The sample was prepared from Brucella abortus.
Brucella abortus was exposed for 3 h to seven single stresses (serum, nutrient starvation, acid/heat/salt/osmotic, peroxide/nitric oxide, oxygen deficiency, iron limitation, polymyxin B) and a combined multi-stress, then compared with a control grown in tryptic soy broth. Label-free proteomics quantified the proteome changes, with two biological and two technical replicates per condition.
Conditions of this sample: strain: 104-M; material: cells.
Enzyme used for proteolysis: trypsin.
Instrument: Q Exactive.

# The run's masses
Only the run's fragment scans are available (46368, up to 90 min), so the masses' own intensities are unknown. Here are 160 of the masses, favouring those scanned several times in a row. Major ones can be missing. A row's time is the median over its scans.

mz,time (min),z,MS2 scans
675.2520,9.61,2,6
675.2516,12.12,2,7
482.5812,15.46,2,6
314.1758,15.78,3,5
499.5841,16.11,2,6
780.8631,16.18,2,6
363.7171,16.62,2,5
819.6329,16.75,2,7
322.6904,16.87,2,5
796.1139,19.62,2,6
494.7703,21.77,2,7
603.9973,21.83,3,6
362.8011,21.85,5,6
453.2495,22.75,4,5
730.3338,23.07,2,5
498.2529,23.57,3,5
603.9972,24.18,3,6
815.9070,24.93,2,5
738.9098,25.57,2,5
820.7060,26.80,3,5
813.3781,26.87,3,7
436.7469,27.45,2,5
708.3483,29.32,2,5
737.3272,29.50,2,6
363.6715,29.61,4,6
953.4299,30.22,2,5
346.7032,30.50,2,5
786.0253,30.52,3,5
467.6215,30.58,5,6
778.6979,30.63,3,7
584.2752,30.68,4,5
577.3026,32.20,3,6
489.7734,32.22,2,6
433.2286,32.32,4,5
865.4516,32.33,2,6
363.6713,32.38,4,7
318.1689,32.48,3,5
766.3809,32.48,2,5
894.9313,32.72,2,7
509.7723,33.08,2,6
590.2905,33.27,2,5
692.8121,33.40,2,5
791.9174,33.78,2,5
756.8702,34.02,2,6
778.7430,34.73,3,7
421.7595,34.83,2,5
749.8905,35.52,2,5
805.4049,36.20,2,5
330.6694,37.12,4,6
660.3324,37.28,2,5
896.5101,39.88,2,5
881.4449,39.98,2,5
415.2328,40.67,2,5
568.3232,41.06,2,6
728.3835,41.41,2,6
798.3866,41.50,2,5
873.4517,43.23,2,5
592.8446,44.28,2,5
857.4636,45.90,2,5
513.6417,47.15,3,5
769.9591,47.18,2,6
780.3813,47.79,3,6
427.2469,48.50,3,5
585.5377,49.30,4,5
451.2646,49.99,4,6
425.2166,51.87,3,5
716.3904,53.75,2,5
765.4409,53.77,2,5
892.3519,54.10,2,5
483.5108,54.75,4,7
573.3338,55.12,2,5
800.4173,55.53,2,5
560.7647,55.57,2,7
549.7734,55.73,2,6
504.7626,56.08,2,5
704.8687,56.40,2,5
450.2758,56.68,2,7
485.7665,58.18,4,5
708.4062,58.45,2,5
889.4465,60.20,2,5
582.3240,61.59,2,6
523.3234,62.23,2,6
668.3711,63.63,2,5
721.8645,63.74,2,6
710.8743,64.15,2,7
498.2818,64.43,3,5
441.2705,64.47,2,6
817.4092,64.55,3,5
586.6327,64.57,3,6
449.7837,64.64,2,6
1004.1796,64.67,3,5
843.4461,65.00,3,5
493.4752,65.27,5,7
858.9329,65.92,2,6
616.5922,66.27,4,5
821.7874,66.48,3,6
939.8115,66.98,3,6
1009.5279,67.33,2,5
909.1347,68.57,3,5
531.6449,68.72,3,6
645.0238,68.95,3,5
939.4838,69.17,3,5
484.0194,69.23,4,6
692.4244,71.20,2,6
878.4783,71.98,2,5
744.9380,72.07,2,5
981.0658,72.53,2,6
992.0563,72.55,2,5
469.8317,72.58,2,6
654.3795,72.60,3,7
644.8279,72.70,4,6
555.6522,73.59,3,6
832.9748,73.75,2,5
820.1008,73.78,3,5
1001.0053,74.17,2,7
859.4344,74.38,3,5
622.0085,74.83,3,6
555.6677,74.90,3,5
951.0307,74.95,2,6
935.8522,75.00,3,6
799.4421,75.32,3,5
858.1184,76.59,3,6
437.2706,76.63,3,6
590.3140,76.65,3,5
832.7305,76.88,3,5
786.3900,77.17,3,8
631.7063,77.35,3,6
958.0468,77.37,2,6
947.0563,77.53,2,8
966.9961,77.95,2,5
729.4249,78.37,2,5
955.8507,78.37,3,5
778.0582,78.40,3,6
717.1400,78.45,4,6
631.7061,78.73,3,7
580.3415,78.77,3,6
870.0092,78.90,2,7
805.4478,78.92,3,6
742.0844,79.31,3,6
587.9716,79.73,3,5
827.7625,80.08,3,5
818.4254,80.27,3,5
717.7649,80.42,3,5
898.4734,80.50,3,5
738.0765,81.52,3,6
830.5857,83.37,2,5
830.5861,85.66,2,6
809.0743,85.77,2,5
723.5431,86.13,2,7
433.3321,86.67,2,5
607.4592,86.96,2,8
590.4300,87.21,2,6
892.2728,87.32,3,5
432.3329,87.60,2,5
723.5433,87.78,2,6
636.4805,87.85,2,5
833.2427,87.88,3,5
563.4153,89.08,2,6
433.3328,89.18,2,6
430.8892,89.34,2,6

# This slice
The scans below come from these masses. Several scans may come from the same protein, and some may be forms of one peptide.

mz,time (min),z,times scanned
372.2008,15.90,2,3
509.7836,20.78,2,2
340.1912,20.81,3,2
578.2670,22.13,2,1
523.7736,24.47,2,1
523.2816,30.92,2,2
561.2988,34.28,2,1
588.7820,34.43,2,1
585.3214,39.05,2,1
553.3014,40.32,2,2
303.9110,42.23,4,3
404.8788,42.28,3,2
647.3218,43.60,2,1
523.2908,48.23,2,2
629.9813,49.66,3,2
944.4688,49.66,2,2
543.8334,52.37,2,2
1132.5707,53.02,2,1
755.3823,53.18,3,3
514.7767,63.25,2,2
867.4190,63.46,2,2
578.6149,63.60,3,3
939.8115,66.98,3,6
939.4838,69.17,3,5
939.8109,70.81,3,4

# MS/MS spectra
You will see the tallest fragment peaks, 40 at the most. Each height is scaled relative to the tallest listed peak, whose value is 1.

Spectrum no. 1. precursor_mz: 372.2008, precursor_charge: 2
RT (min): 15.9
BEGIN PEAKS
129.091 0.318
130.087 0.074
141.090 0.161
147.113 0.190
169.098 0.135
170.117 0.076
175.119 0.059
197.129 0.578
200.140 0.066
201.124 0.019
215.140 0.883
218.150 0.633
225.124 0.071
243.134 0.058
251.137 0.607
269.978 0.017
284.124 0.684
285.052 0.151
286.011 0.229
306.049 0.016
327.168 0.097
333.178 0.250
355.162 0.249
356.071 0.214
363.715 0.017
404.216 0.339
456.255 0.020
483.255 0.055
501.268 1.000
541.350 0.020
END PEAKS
What each peak is: 130.087 is y_1-17, 147.113 is y_1, 169.098 is int PA, 200.140 is y_2-18, 201.124 is y_2-17, 215.140 is a_2, 218.150 is y_2, 225.124 is b_2-18, 243.134 is b_2, 251.137 is y_5^2, 284.124 is int PAD, 333.178 is y_3, 355.162 is int PADA, 404.216 is y_4, 483.255 is y_5-18, 501.268 is y_5
Assignment: ELPADAK (0.95)
Source protein: Succinate--CoA ligase [ADP-forming] subunit beta (sucC, Q57AX2)

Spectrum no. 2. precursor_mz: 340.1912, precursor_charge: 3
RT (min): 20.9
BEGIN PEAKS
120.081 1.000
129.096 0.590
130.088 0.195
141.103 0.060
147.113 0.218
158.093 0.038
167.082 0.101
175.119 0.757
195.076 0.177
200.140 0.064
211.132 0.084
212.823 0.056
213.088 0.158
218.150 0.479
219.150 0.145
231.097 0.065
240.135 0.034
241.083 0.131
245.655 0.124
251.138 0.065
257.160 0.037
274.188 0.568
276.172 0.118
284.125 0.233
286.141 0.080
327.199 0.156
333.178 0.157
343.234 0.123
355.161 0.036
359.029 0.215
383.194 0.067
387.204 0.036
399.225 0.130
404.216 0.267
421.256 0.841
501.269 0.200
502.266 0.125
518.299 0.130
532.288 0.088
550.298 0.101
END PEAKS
Compared with scan 1, the neutral mass is about 275.16 Da heavier. Shared peaks include scan 1's y_1, y_2, y_3, y_4, y_5 and y_5^2. Moved by the same mass: that scan's b_2 to 518.299 (b_4 here).
What each peak is: 120.081 is F immonium, 130.088 is y_1-17, 147.113 is y_1, 200.140 is y_2-18, 218.150 is y_2, 251.138 is y_5^2, 276.172 is b_2, 284.125 is int PAD, 333.178 is y_3, 355.161 is int PADA, 387.204 is b_3-18, 404.216 is y_4, 501.269 is y_5, 518.299 is b_4
Assignment: FKELPADAK (0.99)
Source protein: Succinate--CoA ligase [ADP-forming] subunit beta (sucC, Q57AX2)

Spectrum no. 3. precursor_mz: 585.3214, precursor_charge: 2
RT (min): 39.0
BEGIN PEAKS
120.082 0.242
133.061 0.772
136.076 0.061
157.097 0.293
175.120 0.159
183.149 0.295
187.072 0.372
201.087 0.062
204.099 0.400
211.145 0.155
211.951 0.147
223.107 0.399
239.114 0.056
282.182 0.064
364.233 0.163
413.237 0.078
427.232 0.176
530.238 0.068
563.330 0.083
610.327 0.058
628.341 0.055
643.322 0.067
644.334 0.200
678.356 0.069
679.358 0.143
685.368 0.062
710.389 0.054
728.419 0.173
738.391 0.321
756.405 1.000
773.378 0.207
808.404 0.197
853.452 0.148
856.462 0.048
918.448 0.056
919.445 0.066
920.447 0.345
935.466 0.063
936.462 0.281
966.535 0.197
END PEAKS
What each peak is: 133.061 is y_1, 136.076 is Y immonium, 183.149 is int PI-28, 187.072 is y_2-17, 204.099 is y_2, 211.145 is int PI, 239.114 is int HT, 282.182 is int API, 364.233 is b_3, 427.232 is b_8^2, 610.327 is b_5-18, 628.341 is b_5, 685.368 is b_6, 738.391 is b_7-18, 756.405 is b_7, 853.452 is b_8, 966.535 is b_9
Assignment: LLHTYGAPIAN (0.99)
Source protein: Succinate--CoA ligase [ADP-forming] subunit beta (sucC, Q57AX2)

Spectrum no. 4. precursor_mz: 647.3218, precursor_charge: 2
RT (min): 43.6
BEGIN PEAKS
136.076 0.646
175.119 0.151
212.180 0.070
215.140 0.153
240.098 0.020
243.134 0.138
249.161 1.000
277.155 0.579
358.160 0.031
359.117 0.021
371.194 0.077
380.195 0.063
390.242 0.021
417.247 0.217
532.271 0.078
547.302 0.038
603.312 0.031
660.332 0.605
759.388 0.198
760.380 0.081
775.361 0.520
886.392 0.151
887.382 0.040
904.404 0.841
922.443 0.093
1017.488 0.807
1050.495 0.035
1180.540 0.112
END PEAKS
What each peak is: 136.076 is Y immonium, 175.119 is y_1, 215.140 is int IE-28, 243.134 is int IE, 249.161 is a_2, 277.155 is b_2, 358.160 is int IED, 359.117 is int DGAD, 390.242 is b_3, 417.247 is y_3, 532.271 is y_4, 603.312 is y_5, 660.332 is y_6, 775.361 is y_7, 886.392 is y_8-18, 887.382 is y_8-17, 904.404 is y_8, 1017.488 is y_9, 1180.540 is y_10
Assignment: LYIEDGADIER (0.99)
Source protein: Succinate--CoA ligase [ADP-forming] subunit beta (sucC, Q57AX2)

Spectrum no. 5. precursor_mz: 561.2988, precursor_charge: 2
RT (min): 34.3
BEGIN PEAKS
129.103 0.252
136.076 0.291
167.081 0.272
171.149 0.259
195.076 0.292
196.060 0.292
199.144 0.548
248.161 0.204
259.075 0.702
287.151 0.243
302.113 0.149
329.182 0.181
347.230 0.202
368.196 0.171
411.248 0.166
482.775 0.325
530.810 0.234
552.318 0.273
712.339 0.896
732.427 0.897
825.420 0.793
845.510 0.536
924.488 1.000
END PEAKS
What each peak is: 129.103 is y_1-18, 248.161 is y_2, 259.075 is b_2-18, 329.182 is int NTL, 347.230 is y_3, 732.427 is y_7, 845.510 is y_8
Assignment: EM(+15.99)LGNTLVTK (0.90)
Source protein: Succinate--CoA ligase [ADP-forming] subunit beta (sucC, Q57AX2)
Likely co-fragmented peptide: VVVLGEDVHR (2+, m/z 561.82): 199.144 is b_2, 411.248 is y_3, 712.339 is y_6, 825.420 is y_7, 924.488 is y_8

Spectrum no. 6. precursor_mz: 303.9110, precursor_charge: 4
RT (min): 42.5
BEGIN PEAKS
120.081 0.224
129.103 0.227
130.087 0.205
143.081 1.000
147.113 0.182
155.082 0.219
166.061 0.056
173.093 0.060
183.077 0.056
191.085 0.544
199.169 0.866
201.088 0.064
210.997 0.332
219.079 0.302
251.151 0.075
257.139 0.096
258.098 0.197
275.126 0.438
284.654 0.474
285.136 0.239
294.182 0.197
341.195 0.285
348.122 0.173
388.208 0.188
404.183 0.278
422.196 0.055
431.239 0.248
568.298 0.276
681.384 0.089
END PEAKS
What each peak is: 120.081 is F immonium, 129.103 is y_1-18, 130.087 is y_1-17, 147.113 is y_1, 173.093 is int EA-28, 183.077 is int EA-18, 191.085 is a_2, 201.088 is int EA, 219.079 is b_2, 251.151 is int IH, 257.139 is int HF-28, 275.126 is int HH, 284.654 is y_4^2, 285.136 is int HF, 294.182 is y_2, 341.195 is y_5^2, 348.122 is b_3, 388.208 is int IHH, 422.196 is int HHF, 431.239 is y_3, 568.298 is y_4, 681.384 is y_5
Assignment: SMEALIHHFK (0.99)
Source protein: NADH-quinone oxidoreductase subunit D (nuoD, Q57DU8)

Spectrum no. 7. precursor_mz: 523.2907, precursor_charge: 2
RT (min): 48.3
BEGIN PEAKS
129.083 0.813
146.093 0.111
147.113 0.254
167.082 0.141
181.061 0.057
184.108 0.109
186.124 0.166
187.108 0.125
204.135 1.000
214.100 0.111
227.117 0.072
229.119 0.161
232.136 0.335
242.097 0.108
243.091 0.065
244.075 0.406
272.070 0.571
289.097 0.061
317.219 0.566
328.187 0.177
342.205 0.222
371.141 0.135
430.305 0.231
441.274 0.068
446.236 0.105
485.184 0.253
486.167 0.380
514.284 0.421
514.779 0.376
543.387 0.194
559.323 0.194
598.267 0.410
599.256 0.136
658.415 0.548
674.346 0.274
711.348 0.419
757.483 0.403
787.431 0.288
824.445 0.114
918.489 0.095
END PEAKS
What each peak is: 147.113 is y_1, 186.124 is y_2-18, 187.108 is y_2-17, 204.135 is y_2, 229.119 is int DL, 272.070 is b_2-17, 289.097 is b_2, 317.219 is y_3, 328.187 is int VDL, 342.205 is int DLL, 371.141 is b_3-17, 430.305 is y_4, 441.274 is int VDLL, 485.184 is b_4-18, 486.167 is b_4-17, 514.284 is parent-18^2, 514.779 is parent-17^2, 543.387 is y_5, 598.267 is b_5-18, 599.256 is b_5-17, 658.415 is y_6, 711.348 is b_6-18, 757.483 is y_7
Assignment: QC(+57.02)VDLLLGK (0.99)
Source protein: NADH-quinone oxidoreductase subunit D (nuoD, Q57DU8)

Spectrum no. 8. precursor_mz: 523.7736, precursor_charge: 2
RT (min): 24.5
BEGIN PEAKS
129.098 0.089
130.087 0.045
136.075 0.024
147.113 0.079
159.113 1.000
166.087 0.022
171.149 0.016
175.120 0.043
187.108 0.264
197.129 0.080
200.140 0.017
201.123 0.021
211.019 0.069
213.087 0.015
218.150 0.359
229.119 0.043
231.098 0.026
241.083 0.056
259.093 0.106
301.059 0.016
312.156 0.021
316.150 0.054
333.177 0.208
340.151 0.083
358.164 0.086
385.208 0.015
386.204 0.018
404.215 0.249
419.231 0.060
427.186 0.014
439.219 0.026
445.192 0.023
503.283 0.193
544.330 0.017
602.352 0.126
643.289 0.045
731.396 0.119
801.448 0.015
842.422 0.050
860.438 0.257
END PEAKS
What each peak is: 130.087 is y_1-17, 147.113 is y_1, 159.113 is a_2, 187.108 is b_2, 200.140 is y_2-18, 201.123 is y_2-17, 218.150 is y_2, 229.119 is int VE, 231.098 is int EE-28, 241.083 is int EE-18, 259.093 is int EE, 316.150 is b_3, 333.177 is y_3, 340.151 is int VEE-18, 358.164 is int VEE, 385.208 is int VVAN(+0.98), 386.204 is y_4-18, 404.215 is y_4, 427.186 is b_4-18, 445.192 is b_4, 503.283 is y_5, 602.352 is y_6, 731.396 is y_7, 842.422 is y_8-18, 860.438 is y_8
Assignment: SVEEVVAN(+0.98)AK (0.99)
Source protein: Succinate--CoA ligase [ADP-forming] subunit beta (sucC, Q57AX2)

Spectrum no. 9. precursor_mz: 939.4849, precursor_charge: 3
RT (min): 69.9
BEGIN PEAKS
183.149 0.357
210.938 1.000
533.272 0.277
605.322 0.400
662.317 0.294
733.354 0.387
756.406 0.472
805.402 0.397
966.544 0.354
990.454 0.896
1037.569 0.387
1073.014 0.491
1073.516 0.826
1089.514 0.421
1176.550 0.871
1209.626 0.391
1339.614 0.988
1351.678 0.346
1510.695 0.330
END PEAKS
What each peak is: 533.272 is y_4, 662.317 is y_5, 733.354 is y_6, 756.406 is b_7, 966.544 is b_9, 990.454 is y_8, 1037.569 is b_10, 1089.514 is y_9, 1176.550 is y_10, 1339.614 is y_11
Assignment: LLHTYGAPIANGVAVYSVEQAEEWAK (0.90)
Source protein: Succinate--CoA ligase [ADP-forming] subunit beta (sucC, Q57AX2)

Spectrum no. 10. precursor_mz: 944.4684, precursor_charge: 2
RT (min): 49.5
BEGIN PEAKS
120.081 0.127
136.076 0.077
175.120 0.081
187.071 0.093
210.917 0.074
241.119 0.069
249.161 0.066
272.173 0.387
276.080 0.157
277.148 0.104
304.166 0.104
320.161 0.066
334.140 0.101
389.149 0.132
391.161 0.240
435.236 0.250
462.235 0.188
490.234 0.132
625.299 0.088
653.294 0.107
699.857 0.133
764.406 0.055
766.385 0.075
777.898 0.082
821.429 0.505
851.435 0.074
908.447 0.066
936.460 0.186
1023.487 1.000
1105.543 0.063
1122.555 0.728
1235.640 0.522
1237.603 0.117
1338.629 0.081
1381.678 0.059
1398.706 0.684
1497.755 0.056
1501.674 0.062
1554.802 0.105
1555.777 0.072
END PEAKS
What each peak is: 120.081 is F immonium, 136.076 is Y immonium, 175.120 is y_1, 187.071 is b_2, 304.166 is int FGV, 320.161 is int GVY, 334.140 is b_3, 391.161 is b_4, 435.236 is y_3, 462.235 is a_5, 490.234 is b_5, 625.299 is a_6, 653.294 is b_6, 699.857 is y_12^2, 764.406 is y_6, 766.385 is b_7, 777.898 is y_14^2, 821.429 is y_7, 851.435 is y_15^2, 936.460 is y_8, 1023.487 is y_9, 1122.555 is y_10, 1235.640 is y_11, 1381.678 is y_12-17, 1398.706 is y_12, 1554.802 is y_14
Assignment: GEFGVYLVSDGSNKPYR (0.99)
Source protein: NADH-quinone oxidoreductase subunit D (nuoD, Q57DU8)

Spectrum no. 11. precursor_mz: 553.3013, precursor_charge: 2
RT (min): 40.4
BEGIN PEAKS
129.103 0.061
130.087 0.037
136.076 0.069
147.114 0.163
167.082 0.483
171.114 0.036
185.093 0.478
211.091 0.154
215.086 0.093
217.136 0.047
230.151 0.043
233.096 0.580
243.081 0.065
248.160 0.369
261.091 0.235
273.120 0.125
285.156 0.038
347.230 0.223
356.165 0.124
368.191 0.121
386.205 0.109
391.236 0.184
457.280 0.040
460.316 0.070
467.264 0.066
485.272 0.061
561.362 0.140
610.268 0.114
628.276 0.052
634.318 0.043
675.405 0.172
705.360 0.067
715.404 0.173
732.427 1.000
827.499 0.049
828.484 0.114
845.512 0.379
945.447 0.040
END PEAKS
Against scan 5, the neutral mass is about 16.00 Da lighter. The peaks in common include scan 5's y_2, y_3, y_7 and y_8.
What each peak is: 129.103 is y_1-18, 130.087 is y_1-17, 147.114 is y_1, 171.114 is int LG, 230.151 is y_2-18, 233.096 is a_2, 243.081 is b_2-18, 248.160 is y_2, 261.091 is b_2, 273.120 is int GNT, 285.156 is int LGN, 347.230 is y_3, 356.165 is b_3-18, 386.205 is int LGNT, 460.316 is y_4, 561.362 is y_5, 628.276 is b_6-18, 675.405 is y_6, 715.404 is y_7-17, 732.427 is y_7, 827.499 is y_8-18, 828.484 is y_8-17, 845.512 is y_8
Assignment: EMLGNTLVTK (0.99)
Source protein: Succinate--CoA ligase [ADP-forming] subunit beta (sucC, Q57AX2)

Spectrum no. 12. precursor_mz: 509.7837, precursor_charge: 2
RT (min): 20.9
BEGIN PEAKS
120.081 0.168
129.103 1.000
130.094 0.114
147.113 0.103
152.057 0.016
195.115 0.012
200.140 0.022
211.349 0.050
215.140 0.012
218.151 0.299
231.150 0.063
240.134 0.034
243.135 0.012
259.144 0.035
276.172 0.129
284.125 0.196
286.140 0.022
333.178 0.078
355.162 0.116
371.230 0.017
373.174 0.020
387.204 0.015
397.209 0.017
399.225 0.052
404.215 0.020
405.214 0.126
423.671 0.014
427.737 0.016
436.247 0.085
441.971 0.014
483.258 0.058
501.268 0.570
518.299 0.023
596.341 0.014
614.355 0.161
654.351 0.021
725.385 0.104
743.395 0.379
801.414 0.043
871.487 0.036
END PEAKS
Same neutral mass as scan 2, at another charge and at about the same time. Shared peaks include that scan's b_2, b_4, y_1, y_2, y_3, y_4 and y_5.
What each peak is: 120.081 is F immonium, 129.103 is y_1-18, 147.113 is y_1, 200.140 is y_2-18, 215.140 is int EL-28, 218.151 is y_2, 243.135 is int EL, 259.144 is b_2-17, 276.172 is b_2, 284.125 is int PAD, 333.178 is y_3, 355.162 is int PADA, 371.230 is int KEL, 387.204 is b_3-18, 397.209 is int LPAD, 404.215 is y_4, 405.214 is b_3, 427.737 is y_8-17^2, 436.247 is y_8^2, 483.258 is y_5-18, 501.268 is y_5, 518.299 is b_4, 596.341 is y_6-18, 614.355 is y_6, 725.385 is y_7-18, 743.395 is y_7, 801.414 is b_7, 871.487 is y_8
Assignment: FKELPADAK (0.99)
Source protein: Succinate--CoA ligase [ADP-forming] subunit beta (sucC, Q57AX2)

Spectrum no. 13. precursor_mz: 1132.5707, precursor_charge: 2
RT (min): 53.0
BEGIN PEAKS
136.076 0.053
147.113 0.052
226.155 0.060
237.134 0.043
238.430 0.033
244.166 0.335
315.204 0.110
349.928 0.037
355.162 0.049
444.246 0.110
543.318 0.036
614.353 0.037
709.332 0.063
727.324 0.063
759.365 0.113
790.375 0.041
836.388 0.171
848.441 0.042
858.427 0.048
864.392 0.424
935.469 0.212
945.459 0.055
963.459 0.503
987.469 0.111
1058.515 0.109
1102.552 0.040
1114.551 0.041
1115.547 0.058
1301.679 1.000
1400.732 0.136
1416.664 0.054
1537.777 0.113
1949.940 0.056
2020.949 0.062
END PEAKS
What each peak is: 136.076 is Y immonium, 147.113 is y_1, 226.155 is y_2-18, 237.134 is int HV, 244.166 is y_2, 315.204 is y_3, 355.162 is int PAGE, 444.246 is y_4, 543.318 is y_5, 614.353 is y_6, 709.332 is b_6-18, 727.324 is b_6, 790.375 is b_14^2, 848.441 is y_8, 864.392 is b_7, 935.469 is y_18-17^2, 945.459 is b_8-18, 963.459 is b_8, 1301.679 is y_13, 1400.732 is y_14, 1416.664 is b_13, 1537.777 is y_15, 1949.940 is b_18, 2020.949 is b_19
Assignment: LYTEGYHVPAGEVYAAVEAPK (0.99)
Source protein: NADH-quinone oxidoreductase subunit D (nuoD, Q57DU8)

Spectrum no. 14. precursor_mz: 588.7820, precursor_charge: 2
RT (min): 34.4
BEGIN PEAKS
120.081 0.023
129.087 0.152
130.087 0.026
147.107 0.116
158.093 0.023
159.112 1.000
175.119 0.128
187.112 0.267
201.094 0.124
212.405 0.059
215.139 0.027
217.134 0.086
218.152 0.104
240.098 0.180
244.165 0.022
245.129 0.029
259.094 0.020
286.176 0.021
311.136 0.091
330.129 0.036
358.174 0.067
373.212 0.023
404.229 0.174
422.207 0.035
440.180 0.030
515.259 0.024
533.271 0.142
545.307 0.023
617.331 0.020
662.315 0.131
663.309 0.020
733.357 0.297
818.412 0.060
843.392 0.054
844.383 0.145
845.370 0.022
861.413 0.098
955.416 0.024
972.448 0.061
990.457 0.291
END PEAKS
Compared with scan 9, the neutral mass is about 1639.88 Da lighter. The peaks in common include that scan's y_4, y_5, y_6 and y_8.
What each peak is: 130.087 is y_1-17, 159.112 is a_2, 218.152 is y_2, 259.094 is int EE, 330.129 is int AEE, 358.174 is y_6-18^2, 404.229 is y_3, 422.207 is y_7-18^2, 515.259 is y_4-18, 533.271 is y_4, 662.315 is y_5, 733.357 is y_6, 843.392 is y_7-18, 844.383 is y_7-17, 861.413 is y_7, 972.448 is y_8-18, 990.457 is y_8
Assignment: SVEQAEEWAK (0.99)
Source protein: Succinate--CoA ligase [ADP-forming] subunit beta (sucC, Q57AX2)

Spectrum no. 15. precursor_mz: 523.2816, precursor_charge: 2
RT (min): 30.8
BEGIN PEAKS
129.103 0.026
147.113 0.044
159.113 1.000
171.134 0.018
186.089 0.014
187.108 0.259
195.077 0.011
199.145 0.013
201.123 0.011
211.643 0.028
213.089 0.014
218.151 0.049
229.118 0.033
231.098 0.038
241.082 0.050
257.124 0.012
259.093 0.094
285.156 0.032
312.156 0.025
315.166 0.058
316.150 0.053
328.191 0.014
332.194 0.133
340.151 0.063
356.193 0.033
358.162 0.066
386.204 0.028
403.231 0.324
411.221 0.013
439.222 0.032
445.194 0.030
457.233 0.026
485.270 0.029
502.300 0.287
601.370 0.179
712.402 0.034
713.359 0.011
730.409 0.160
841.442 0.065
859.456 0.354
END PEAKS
Relative to scan 8, the neutral mass is about 0.98 Da lighter. Recurring here: that scan's b_2, b_3, b_4, y_1 and y_2. Moved by the same mass: scan 8's y_3 to 332.194, y_4 to 403.231, y_5 to 502.300, y_6 to 601.370, y_7 to 730.409.
What each peak is: 129.103 is y_1-18, 147.113 is y_1, 159.113 is a_2, 186.089 is int AN, 187.108 is b_2, 199.145 is int VV, 201.123 is y_2-17, 218.151 is y_2, 229.118 is int VE, 231.098 is int EE-28, 241.082 is int EE-18, 257.124 is int ANA, 259.093 is int EE, 285.156 is int VAN, 315.166 is y_3-17, 316.150 is b_3, 332.194 is y_3, 340.151 is int VEE-18, 356.193 is int VANA, 358.162 is int VEE, 386.204 is y_4-17, 403.231 is y_4, 445.194 is b_4, 457.233 is int VEEV, 485.270 is y_5-17, 502.300 is y_5, 601.370 is y_6, 712.402 is y_7-18, 730.409 is y_7, 841.442 is y_8-18, 859.456 is y_8
Assignment: SVEEVVANAK (0.99)
Source protein: Succinate--CoA ligase [ADP-forming] subunit beta (sucC, Q57AX2)

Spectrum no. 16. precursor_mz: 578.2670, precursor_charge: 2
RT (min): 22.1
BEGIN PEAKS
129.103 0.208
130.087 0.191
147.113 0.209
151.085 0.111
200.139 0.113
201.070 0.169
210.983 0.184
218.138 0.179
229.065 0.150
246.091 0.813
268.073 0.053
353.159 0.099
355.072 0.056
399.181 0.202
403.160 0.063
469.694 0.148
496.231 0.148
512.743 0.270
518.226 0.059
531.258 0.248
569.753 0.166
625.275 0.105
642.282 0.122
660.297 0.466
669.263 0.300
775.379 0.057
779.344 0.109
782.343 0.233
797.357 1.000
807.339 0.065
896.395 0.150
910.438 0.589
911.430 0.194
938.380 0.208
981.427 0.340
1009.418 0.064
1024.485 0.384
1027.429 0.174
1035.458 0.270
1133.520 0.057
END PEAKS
What each peak is: no ion series assigned
Assignment: unknown

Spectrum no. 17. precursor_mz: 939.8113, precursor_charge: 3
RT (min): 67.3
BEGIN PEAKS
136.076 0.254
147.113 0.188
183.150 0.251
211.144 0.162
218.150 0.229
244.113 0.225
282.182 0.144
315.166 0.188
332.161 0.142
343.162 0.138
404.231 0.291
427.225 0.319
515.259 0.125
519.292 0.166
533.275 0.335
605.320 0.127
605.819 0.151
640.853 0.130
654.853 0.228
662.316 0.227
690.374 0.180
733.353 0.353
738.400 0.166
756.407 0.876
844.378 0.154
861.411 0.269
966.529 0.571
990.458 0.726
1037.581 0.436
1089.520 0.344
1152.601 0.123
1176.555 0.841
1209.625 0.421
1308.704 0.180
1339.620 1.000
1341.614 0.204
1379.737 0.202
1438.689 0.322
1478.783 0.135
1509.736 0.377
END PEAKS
Against scan 9, the neutral mass is about 0.98 Da heavier. Shared peaks include scan 9's b_10, y_4, y_5, y_6, y_8, y_9, y_10 and y_11.
What each peak is: 136.076 is Y immonium, 147.113 is y_1, 183.150 is int PI-28, 211.144 is int PI, 218.150 is y_2, 282.182 is int API, 343.162 is int AN(+0.98)GV, 404.231 is y_3, 515.259 is y_4-18, 519.292 is b_10^2, 533.275 is y_4, 605.320 is b_12^2, 605.819 is b_12^2 M+1, 654.853 is b_13^2, 662.316 is y_5, 690.374 is b_14^2, 733.353 is y_6, 738.400 is b_7-18, 756.407 is b_7, 844.378 is y_7-17, 861.411 is y_7, 966.529 is b_9, 990.458 is y_8, 1037.581 is b_10, 1089.520 is y_9, 1152.601 is b_11, 1176.555 is y_10, 1209.625 is b_12, 1308.704 is b_13, 1339.620 is y_11, 1379.737 is b_14, 1438.689 is y_12, 1509.736 is y_13
Assignment: LLHTYGAPIAN(+0.98)GVAVYSVEQAEEWAK (0.98)
Source protein: Succinate--CoA ligase [ADP-forming] subunit beta (sucC, Q57AX2)

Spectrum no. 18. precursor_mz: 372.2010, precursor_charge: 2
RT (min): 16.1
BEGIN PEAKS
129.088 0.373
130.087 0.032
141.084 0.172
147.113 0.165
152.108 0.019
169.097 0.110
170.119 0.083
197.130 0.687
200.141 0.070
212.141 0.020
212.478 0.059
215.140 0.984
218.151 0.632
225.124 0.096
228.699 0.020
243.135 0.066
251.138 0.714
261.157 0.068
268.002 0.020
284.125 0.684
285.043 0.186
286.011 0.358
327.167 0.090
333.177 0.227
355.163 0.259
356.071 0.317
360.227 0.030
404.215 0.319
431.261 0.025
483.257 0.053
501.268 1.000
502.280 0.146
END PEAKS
Same precursor as scan 1 and at about the same time. The peaks in common include that scan's b_2, y_1, y_2, y_3, y_4, y_5 and y_5^2.
What each peak is: 130.087 is y_1-17, 147.113 is y_1, 169.097 is int PA, 200.141 is y_2-18, 215.140 is a_2, 218.151 is y_2, 225.124 is b_2-18, 243.135 is b_2, 251.138 is y_5^2, 284.125 is int PAD, 333.177 is y_3, 355.163 is int PADA, 404.215 is y_4, 483.257 is y_5-18, 501.268 is y_5
Assignment: ELPADAK (0.95)
Source protein: Succinate--CoA ligase [ADP-forming] subunit beta (sucC, Q57AX2)

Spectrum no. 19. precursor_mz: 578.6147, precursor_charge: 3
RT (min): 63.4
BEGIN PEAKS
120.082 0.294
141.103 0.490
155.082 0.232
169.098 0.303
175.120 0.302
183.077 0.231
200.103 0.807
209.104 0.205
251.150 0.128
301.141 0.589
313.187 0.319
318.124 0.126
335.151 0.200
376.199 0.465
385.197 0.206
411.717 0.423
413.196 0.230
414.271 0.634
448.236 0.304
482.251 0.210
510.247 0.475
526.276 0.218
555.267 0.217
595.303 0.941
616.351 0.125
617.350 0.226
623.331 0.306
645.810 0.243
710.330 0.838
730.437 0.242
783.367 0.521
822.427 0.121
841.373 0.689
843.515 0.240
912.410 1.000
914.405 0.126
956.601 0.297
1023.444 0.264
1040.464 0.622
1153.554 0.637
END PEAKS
What each peak is: 120.082 is F immonium, 141.103 is a_2, 155.082 is int PG, 169.098 is b_2, 175.120 is y_1, 200.103 is int QA, 209.104 is int AH, 251.150 is int HL, 313.187 is int LQA, 318.124 is y_2-17, 335.151 is y_2, 411.717 is b_8^2, 413.196 is int GFAH, 448.236 is y_3, 510.247 is int PGFAH, 595.303 is y_4, 623.331 is int PGFAHL, 645.810 is y_10^2, 710.330 is y_5, 783.367 is y_13^2, 822.427 is b_8, 841.373 is y_6, 912.410 is y_7, 1023.444 is y_8-17, 1040.464 is y_8, 1153.554 is y_9
Assignment: APGFAHLQAMDFLC(+57.02)R (0.99)
Source protein: NADH-quinone oxidoreductase subunit D (nuoD, Q57DU8)

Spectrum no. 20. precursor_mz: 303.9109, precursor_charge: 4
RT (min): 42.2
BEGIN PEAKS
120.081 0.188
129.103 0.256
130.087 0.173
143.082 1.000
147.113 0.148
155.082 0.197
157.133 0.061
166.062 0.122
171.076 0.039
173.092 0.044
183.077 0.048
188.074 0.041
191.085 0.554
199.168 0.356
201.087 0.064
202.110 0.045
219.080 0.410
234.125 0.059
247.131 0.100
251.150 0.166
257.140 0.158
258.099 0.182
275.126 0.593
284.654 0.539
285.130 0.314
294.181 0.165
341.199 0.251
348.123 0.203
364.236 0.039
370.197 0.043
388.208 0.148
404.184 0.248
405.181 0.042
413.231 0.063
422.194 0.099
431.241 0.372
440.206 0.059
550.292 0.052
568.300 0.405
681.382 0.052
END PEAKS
The same precursor as scan 6 and at about the same time. The peaks in common include scan 6's b_3, y_1, y_2, y_3, y_4, y_4^2, y_5 and y_5^2.
What each peak is: 120.081 is F immonium, 129.103 is y_1-18, 130.087 is y_1-17, 147.113 is y_1, 173.092 is int EA-28, 183.077 is int EA-18, 191.085 is a_2, 201.087 is int EA, 219.080 is b_2, 247.131 is int HH-28, 251.150 is int IH, 275.126 is int HH, 284.654 is y_4^2, 294.181 is y_2, 341.199 is y_5^2, 348.123 is b_3, 364.236 is int LIH, 388.208 is int IHH, 413.231 is y_3-18, 422.194 is int HHF, 431.241 is y_3, 550.292 is y_4-18, 568.300 is y_4, 681.382 is y_5
Assignment: SMEALIHHFK (0.99)
Source protein: NADH-quinone oxidoreductase subunit D (nuoD, Q57DU8)

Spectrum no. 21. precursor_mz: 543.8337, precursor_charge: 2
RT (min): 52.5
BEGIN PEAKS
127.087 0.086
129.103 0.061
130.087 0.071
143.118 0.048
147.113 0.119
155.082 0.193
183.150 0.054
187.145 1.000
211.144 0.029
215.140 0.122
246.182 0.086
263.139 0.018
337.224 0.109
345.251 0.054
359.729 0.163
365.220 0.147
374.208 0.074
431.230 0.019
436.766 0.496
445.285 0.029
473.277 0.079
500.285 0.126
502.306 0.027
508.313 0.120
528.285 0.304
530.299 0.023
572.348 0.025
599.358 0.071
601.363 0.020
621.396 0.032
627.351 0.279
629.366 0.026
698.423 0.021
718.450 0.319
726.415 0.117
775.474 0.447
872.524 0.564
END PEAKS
What each peak is: 127.087 is int PG-28, 129.103 is y_1-18, 130.087 is y_1-17, 147.113 is y_1, 155.082 is int PG, 183.150 is int LP-28, 187.145 is a_2, 211.144 is int LP, 215.140 is b_2, 246.182 is y_2, 263.139 is int YV, 345.251 is y_3, 359.729 is y_6^2, 365.220 is int LPGP, 374.208 is int PLY, 431.230 is int GPLY, 436.766 is y_8^2, 473.277 is int PLYV, 508.313 is y_4, 528.285 is int PGPLY, 572.348 is int PLYVV, 621.396 is y_5, 627.351 is int PGPLYV, 718.450 is y_6, 775.474 is y_7, 872.524 is y_8
Assignment: TLPGPLYVVK (0.99)
Source protein: Succinate--CoA ligase [ADP-forming] subunit beta (sucC, Q57AX2)

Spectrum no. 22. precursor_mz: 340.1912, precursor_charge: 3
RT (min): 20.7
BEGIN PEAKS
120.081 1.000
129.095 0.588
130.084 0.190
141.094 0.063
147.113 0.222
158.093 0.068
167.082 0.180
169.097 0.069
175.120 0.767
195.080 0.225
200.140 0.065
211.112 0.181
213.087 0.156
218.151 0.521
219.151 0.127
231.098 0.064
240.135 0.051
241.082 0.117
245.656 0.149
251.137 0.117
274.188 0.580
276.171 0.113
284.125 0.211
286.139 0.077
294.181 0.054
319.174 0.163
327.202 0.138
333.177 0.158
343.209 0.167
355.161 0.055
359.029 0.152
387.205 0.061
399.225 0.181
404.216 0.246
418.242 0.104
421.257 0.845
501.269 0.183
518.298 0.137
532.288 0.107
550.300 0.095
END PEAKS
Same precursor as scan 2 and at about the same time. Recurring here: that scan's b_2, b_4, y_1, y_2, y_3, y_4, y_5 and y_5^2.
What each peak is: 120.081 is F immonium, 130.084 is y_1-17, 147.113 is y_1, 200.140 is y_2-18, 218.151 is y_2, 251.137 is y_5^2, 276.171 is b_2, 284.125 is int PAD, 333.177 is y_3, 355.161 is int PADA, 387.205 is b_3-18, 404.216 is y_4, 501.269 is y_5, 518.298 is b_4
Assignment: FKELPADAK (0.99)
Source protein: Succinate--CoA ligase [ADP-forming] subunit beta (sucC, Q57AX2)

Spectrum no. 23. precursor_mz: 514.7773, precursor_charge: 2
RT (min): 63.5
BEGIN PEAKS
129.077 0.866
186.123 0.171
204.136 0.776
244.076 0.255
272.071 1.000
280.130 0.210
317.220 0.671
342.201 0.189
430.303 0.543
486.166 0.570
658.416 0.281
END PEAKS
Compared with scan 7, the neutral mass is about 17.03 Da lighter. Shared peaks include scan 7's y_2, y_3, y_4 and y_6. Moved by the same mass: that scan's b_2 to 272.071.
What each peak is: 186.123 is y_2-18, 204.136 is y_2, 244.076 is a_2, 272.071 is b_2, 317.220 is y_3, 342.201 is int DLL, 430.303 is y_4, 486.166 is b_4, 658.416 is y_6
Assignment: (-17.03)-QC(+57.02)VDLLLGK (0.99)
Source protein: NADH-quinone oxidoreductase subunit D (nuoD, Q57DU8)

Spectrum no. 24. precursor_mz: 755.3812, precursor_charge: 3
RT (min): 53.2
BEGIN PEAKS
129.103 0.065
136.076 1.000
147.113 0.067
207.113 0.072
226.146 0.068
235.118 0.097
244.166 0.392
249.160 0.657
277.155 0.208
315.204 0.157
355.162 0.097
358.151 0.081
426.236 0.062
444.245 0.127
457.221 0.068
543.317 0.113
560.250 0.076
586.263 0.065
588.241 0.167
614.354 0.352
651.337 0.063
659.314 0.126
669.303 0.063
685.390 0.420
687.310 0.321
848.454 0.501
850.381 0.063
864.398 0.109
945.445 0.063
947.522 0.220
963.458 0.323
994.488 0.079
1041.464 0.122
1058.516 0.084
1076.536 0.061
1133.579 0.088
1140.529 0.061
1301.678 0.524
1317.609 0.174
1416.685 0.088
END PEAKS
The same neutral mass as scan 13, in a different charge state and at about the same time. Shared peaks include that scan's y_1, y_2, y_3, y_4, y_5, y_6, y_8 and y_13.
What each peak is: 129.103 is y_1-18, 136.076 is Y immonium, 147.113 is y_1, 244.166 is y_2, 249.160 is a_2, 277.155 is b_2, 315.204 is y_3, 355.162 is int PAGE, 358.151 is int GYH, 426.236 is y_4-18, 444.245 is y_4, 457.221 is int GYHV, 543.317 is y_5, 614.354 is y_6, 651.337 is y_13^2, 659.314 is b_12^2, 685.390 is y_7, 848.454 is y_8, 864.398 is b_7, 945.445 is b_8-18, 947.522 is y_9, 963.458 is b_8, 994.488 is y_19^2, 1133.579 is y_11, 1301.678 is y_13, 1317.609 is b_12, 1416.685 is b_13
Assignment: LYTEGYHVPAGEVYAAVEAPK (0.99)
Source protein: NADH-quinone oxidoreductase subunit D (nuoD, Q57DU8)

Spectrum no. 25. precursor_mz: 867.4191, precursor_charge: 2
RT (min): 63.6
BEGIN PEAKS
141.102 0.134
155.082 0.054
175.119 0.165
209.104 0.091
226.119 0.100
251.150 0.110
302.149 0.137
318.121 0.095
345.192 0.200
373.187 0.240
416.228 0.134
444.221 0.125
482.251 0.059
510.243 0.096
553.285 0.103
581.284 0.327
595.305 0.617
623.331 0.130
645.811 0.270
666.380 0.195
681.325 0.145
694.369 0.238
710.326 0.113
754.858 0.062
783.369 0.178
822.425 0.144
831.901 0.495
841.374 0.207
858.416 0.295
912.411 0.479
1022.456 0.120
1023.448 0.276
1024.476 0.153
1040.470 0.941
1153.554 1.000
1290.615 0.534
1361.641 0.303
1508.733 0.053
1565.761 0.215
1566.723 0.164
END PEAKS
Same neutral mass as scan 19, in a different charge state and at about the same time. Recurring here: that scan's y_4, y_5, y_6, y_7, y_8, y_9, y_10^2 and y_13^2.
What each peak is: 141.102 is a_2, 155.082 is int PG, 175.119 is y_1, 209.104 is int AH, 226.119 is b_3, 251.150 is int HL, 302.149 is int PGF, 318.121 is y_2-17, 345.192 is a_4, 373.187 is b_4, 416.228 is a_5, 444.221 is b_5, 581.284 is b_6, 595.305 is y_4, 623.331 is int PGFAHL, 645.811 is y_10^2, 681.325 is y_11^2, 694.369 is b_7, 710.326 is y_5, 754.858 is y_12^2, 783.369 is y_13^2, 822.425 is b_8, 831.901 is y_14^2, 841.374 is y_6, 858.416 is parent-18^2, 912.411 is y_7, 1022.456 is y_8-18, 1023.448 is y_8-17, 1040.470 is y_8, 1153.554 is y_9, 1290.615 is y_10, 1361.641 is y_11, 1508.733 is y_12, 1565.761 is y_13
Assignment: APGFAHLQAMDFLC(+57.02)R (0.99)
Source protein: NADH-quinone oxidoreductase subunit D (nuoD, Q57DU8)

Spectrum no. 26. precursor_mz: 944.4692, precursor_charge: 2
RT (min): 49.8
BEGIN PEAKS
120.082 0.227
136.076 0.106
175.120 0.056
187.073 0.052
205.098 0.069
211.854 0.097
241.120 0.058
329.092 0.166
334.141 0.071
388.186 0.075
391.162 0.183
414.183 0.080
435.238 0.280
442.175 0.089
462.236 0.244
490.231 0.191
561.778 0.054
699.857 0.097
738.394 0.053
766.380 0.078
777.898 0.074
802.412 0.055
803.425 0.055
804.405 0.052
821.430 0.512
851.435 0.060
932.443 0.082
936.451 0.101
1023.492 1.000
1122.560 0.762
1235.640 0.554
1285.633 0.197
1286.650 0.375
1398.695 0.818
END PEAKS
Same precursor as scan 10 and at about the same time. Recurring here: scan 10's y_8, y_9, y_10, y_11, y_12, y_12^2, y_14^2 and y_15^2.
What each peak is: 120.082 is F immonium, 136.076 is Y immonium, 175.120 is y_1, 187.073 is b_2, 205.098 is int FG, 334.141 is b_3, 391.162 is b_4, 435.238 is y_3, 462.236 is a_5, 490.231 is b_5, 561.778 is y_10^2, 699.857 is y_12^2, 766.380 is b_7, 777.898 is y_14^2, 803.425 is y_7-18, 804.405 is y_7-17, 821.430 is y_7, 851.435 is y_15^2, 936.451 is y_8, 1023.492 is y_9, 1122.560 is y_10, 1235.640 is y_11, 1398.695 is y_12
Assignment: GEFGVYLVSDGSNKPYR (0.99)
Source protein: NADH-quinone oxidoreductase subunit D (nuoD, Q57DU8)

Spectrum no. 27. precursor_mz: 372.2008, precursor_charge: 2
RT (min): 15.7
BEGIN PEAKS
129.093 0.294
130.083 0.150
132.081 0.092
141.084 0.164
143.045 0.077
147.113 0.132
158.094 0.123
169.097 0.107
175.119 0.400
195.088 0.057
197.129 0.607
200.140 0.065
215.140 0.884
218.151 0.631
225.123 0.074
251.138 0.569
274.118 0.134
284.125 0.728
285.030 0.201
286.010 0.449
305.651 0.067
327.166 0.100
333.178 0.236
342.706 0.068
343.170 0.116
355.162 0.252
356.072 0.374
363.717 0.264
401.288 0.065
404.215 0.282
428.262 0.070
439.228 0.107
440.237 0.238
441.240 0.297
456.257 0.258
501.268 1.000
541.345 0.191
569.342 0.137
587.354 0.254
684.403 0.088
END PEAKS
The same precursor as scan 1 and at about the same time. Shared peaks include scan 1's y_1, y_2, y_3, y_4, y_5 and y_5^2.
What each peak is: 147.113 is y_1, 200.140 is y_2-18, 215.140 is a_2, 218.151 is y_2, 225.123 is b_2-18, 251.138 is y_5^2, 284.125 is int PAD, 333.178 is y_3, 355.162 is int PADA, 404.215 is y_4, 501.268 is y_5
Assignment: ELPADAK (0.95)
Source protein: Succinate--CoA ligase [ADP-forming] subunit beta (sucC, Q57AX2)

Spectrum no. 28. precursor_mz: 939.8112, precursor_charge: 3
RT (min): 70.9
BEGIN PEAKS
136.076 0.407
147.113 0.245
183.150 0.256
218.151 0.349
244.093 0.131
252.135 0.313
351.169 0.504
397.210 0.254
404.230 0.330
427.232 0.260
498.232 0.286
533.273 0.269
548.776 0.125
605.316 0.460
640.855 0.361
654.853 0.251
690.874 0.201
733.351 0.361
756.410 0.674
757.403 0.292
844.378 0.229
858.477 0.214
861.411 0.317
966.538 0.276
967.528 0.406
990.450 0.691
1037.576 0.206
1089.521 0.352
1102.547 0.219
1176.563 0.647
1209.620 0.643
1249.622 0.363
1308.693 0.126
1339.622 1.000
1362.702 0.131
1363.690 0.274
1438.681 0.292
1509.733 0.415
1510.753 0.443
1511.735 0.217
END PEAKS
Same precursor as scan 17, but 4 min later. Shared peaks include that scan's y_6, y_7, y_8, y_9, y_10, y_11, y_12 and y_13.
What each peak is: 136.076 is Y immonium, 147.113 is y_1, 218.151 is y_2, 244.093 is int AN(+0.98)G, 397.210 is int PIAN(+0.98), 404.230 is y_3, 427.232 is b_8^2, 533.273 is y_4, 605.316 is b_12^2, 654.853 is b_13^2, 733.351 is y_6, 756.410 is b_7, 844.378 is y_7-17, 861.411 is y_7, 966.538 is b_9, 990.450 is y_8, 1037.576 is b_10, 1089.521 is y_9, 1176.563 is y_10, 1209.620 is b_12, 1308.693 is b_13, 1339.622 is y_11, 1362.702 is b_14-17, 1438.681 is y_12, 1509.733 is y_13
Assignment: LLHTYGAPIAN(+0.98)GVAVYSVEQAEEWAK (0.95)
Source protein: Succinate--CoA ligase [ADP-forming] subunit beta (sucC, Q57AX2)

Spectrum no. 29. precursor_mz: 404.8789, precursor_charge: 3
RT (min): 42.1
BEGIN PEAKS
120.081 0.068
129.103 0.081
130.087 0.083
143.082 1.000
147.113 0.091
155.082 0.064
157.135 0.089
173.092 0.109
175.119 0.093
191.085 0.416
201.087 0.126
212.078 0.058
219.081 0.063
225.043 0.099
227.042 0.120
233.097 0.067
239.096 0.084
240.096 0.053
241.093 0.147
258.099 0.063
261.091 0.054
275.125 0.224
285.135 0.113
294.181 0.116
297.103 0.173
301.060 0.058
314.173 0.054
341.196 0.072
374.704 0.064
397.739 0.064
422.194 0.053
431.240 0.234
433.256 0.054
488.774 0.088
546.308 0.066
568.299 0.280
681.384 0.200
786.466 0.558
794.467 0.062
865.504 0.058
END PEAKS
The same neutral mass as scan 6, at another charge and at about the same time. The peaks in common include that scan's b_2, y_1, y_2, y_3, y_4, y_5 and y_5^2.
What each peak is: 120.081 is F immonium, 129.103 is y_1-18, 130.087 is y_1-17, 147.113 is y_1, 191.085 is a_2, 219.081 is b_2, 294.181 is y_2, 314.173 is int EAL, 341.196 is y_5^2, 397.739 is y_6^2, 422.194 is int HHF, 431.240 is y_3, 433.256 is y_7^2, 488.774 is y_8-18^2, 568.299 is y_4, 681.384 is y_5, 794.467 is y_6, 865.504 is y_7
Assignment: SMEALIHHFK (0.99)
Source protein: NADH-quinone oxidoreductase subunit D (nuoD, Q57DU8)

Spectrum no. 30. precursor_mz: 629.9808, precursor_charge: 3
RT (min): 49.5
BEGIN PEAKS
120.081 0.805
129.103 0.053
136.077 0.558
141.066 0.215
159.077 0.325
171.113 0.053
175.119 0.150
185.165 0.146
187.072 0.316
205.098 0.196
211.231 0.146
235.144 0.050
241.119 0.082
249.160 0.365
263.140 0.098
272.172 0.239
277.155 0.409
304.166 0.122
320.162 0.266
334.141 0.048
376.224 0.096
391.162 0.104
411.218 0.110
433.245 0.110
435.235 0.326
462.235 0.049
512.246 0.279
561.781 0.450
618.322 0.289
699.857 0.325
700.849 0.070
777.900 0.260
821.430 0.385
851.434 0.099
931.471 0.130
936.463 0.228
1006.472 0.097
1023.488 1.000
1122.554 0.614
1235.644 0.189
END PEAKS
The same neutral mass as scan 10, in a different charge state and at about the same time. The peaks in common include that scan's y_7, y_8, y_9, y_10, y_11, y_12^2, y_14^2 and y_15^2.
What each peak is: 120.081 is F immonium, 136.077 is Y immonium, 159.077 is a_2, 175.119 is y_1, 187.072 is b_2, 205.098 is int FG, 235.144 is int VY-28, 249.160 is int YL-28, 263.140 is int VY, 277.155 is int YL, 304.166 is int FGV, 320.162 is int GVY, 334.141 is b_3, 376.224 is int VYL, 391.162 is b_4, 411.218 is y_7^2, 433.245 is int GVYL, 435.235 is y_3, 512.246 is y_9^2, 561.781 is y_10^2, 618.322 is y_11^2, 699.857 is y_12^2, 777.900 is y_14^2, 821.430 is y_7, 851.434 is y_15^2, 936.463 is y_8, 1006.472 is y_9-17, 1023.488 is y_9, 1122.554 is y_10, 1235.644 is y_11
Assignment: GEFGVYLVSDGSNKPYR (0.99)
Source protein: NADH-quinone oxidoreductase subunit D (nuoD, Q57DU8)

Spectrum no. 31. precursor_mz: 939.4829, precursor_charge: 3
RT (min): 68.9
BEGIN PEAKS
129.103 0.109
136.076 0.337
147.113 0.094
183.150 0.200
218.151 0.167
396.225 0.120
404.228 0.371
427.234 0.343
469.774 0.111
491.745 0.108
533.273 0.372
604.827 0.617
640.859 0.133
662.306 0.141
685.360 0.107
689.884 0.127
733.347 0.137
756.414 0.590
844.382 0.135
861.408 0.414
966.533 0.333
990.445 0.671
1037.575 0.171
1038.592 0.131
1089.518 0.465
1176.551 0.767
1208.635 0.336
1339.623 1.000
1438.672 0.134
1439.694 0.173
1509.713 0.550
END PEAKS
Same precursor as scan 9. Shared peaks include that scan's b_10, y_4, y_5, y_6, y_8, y_9, y_10 and y_11.
What each peak is: 129.103 is y_1-18, 136.076 is Y immonium, 147.113 is y_1, 218.151 is y_2, 396.225 is int PIAN, 404.228 is y_3, 427.234 is b_8^2, 533.273 is y_4, 604.827 is b_12^2, 662.306 is y_5, 685.360 is b_6, 689.884 is b_14^2, 733.347 is y_6, 756.414 is b_7, 844.382 is y_7-17, 861.408 is y_7, 966.533 is b_9, 990.445 is y_8, 1037.575 is b_10, 1089.518 is y_9, 1176.551 is y_10, 1208.635 is b_12, 1339.623 is y_11, 1438.672 is y_12, 1509.713 is y_13
Assignment: LLHTYGAPIANGVAVYSVEQAEEWAK (0.99)
Source protein: Succinate--CoA ligase [ADP-forming] subunit beta (sucC, Q57AX2)

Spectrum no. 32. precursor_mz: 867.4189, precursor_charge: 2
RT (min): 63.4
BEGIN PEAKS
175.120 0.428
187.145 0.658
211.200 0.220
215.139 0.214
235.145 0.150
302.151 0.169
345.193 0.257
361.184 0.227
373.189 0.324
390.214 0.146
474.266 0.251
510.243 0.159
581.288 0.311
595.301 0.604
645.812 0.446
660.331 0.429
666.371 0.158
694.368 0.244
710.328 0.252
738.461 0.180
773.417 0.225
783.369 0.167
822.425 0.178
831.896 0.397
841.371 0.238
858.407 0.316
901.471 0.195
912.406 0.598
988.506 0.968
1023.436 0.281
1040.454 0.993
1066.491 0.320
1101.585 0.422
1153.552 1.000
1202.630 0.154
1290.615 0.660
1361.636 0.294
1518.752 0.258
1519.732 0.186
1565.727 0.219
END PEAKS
The same precursor as scan 25 and at about the same time. Recurring here: that scan's y_8, y_9, y_10, y_10^2, y_11, y_13, y_13^2 and y_14^2.
What each peak is: 175.120 is y_1, 302.151 is int PGF, 345.193 is a_4, 373.189 is b_4, 510.243 is int PGFAH, 581.288 is b_6, 595.301 is y_4, 645.812 is y_10^2, 666.371 is a_7, 694.368 is b_7, 710.328 is y_5, 783.369 is y_13^2, 822.425 is b_8, 831.896 is y_14^2, 841.371 is y_6, 858.407 is parent-18^2, 912.406 is y_7, 1023.436 is y_8-17, 1040.454 is y_8, 1153.552 is y_9, 1290.615 is y_10, 1361.636 is y_11, 1565.727 is y_13
Assignment: APGFAHLQAMDFLC(+57.02)R (0.99)
Source protein: NADH-quinone oxidoreductase subunit D (nuoD, Q57DU8)
Likely co-fragmented peptide: TLSDNTLSQIADIADR (2+, m/z 866.94): 215.139 is b_2, 361.184 is y_3, 474.266 is y_4, 660.331 is y_6, 773.417 is y_7, 901.471 is y_8, 988.506 is y_9, 1101.585 is y_10, 1202.630 is y_11

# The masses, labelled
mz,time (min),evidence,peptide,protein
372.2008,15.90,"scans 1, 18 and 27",ELPADAK,sucC
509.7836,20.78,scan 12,FKELPADAK,sucC
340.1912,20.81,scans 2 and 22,FKELPADAK,sucC
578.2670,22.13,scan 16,unassigned,-
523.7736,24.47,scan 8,SVEEVVAN(+0.98)AK,sucC
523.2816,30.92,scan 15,SVEEVVANAK,sucC
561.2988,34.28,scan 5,EM(+15.99)LGNTLVTK,sucC
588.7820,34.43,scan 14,SVEQAEEWAK,sucC
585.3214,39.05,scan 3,LLHTYGAPIAN,sucC
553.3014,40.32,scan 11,EMLGNTLVTK,sucC
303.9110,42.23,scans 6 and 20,SMEALIHHFK,nuoD
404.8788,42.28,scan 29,SMEALIHHFK,nuoD
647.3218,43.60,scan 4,LYIEDGADIER,sucC
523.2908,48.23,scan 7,QC(+57.02)VDLLLGK,nuoD
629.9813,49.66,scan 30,GEFGVYLVSDGSNKPYR,nuoD
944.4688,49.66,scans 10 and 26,GEFGVYLVSDGSNKPYR,nuoD
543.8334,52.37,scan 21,TLPGPLYVVK,sucC
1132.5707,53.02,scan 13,LYTEGYHVPAGEVYAAVEAPK,nuoD
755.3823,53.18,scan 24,LYTEGYHVPAGEVYAAVEAPK,nuoD
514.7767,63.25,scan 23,(-17.03)-QC(+57.02)VDLLLGK,nuoD
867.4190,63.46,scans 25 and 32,APGFAHLQAMDFLC(+57.02)R,nuoD
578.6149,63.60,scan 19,APGFAHLQAMDFLC(+57.02)R,nuoD
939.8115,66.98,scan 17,LLHTYGAPIAN(+0.98)GVAVYSVEQAEEWAK,sucC
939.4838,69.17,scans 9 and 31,LLHTYGAPIANGVAVYSVEQAEEWAK,sucC
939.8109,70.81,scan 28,LLHTYGAPIAN(+0.98)GVAVYSVEQAEEWAK,sucC

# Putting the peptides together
- Scans 1, 2, 3, 4, 5, 8, 9, 11, 12, 14, 15, 17, 18, 21, 22, 27, 28 and 31: 9 peptides of Succinate--CoA ligase [ADP-forming] subunit beta (sucC, Q57AX2). These scans cover residues 11-46, 59-67, 75-94 and 106-116 of its 398 residues.
- Scans 6, 7, 10, 13, 19, 20, 23, 24, 25, 26, 29, 30 and 32: 5 peptides of NADH-quinone oxidoreductase subunit D (nuoD, Q57DU8). These scans cover residues 275-283, 307-354 and 359-373 of its 396 residues.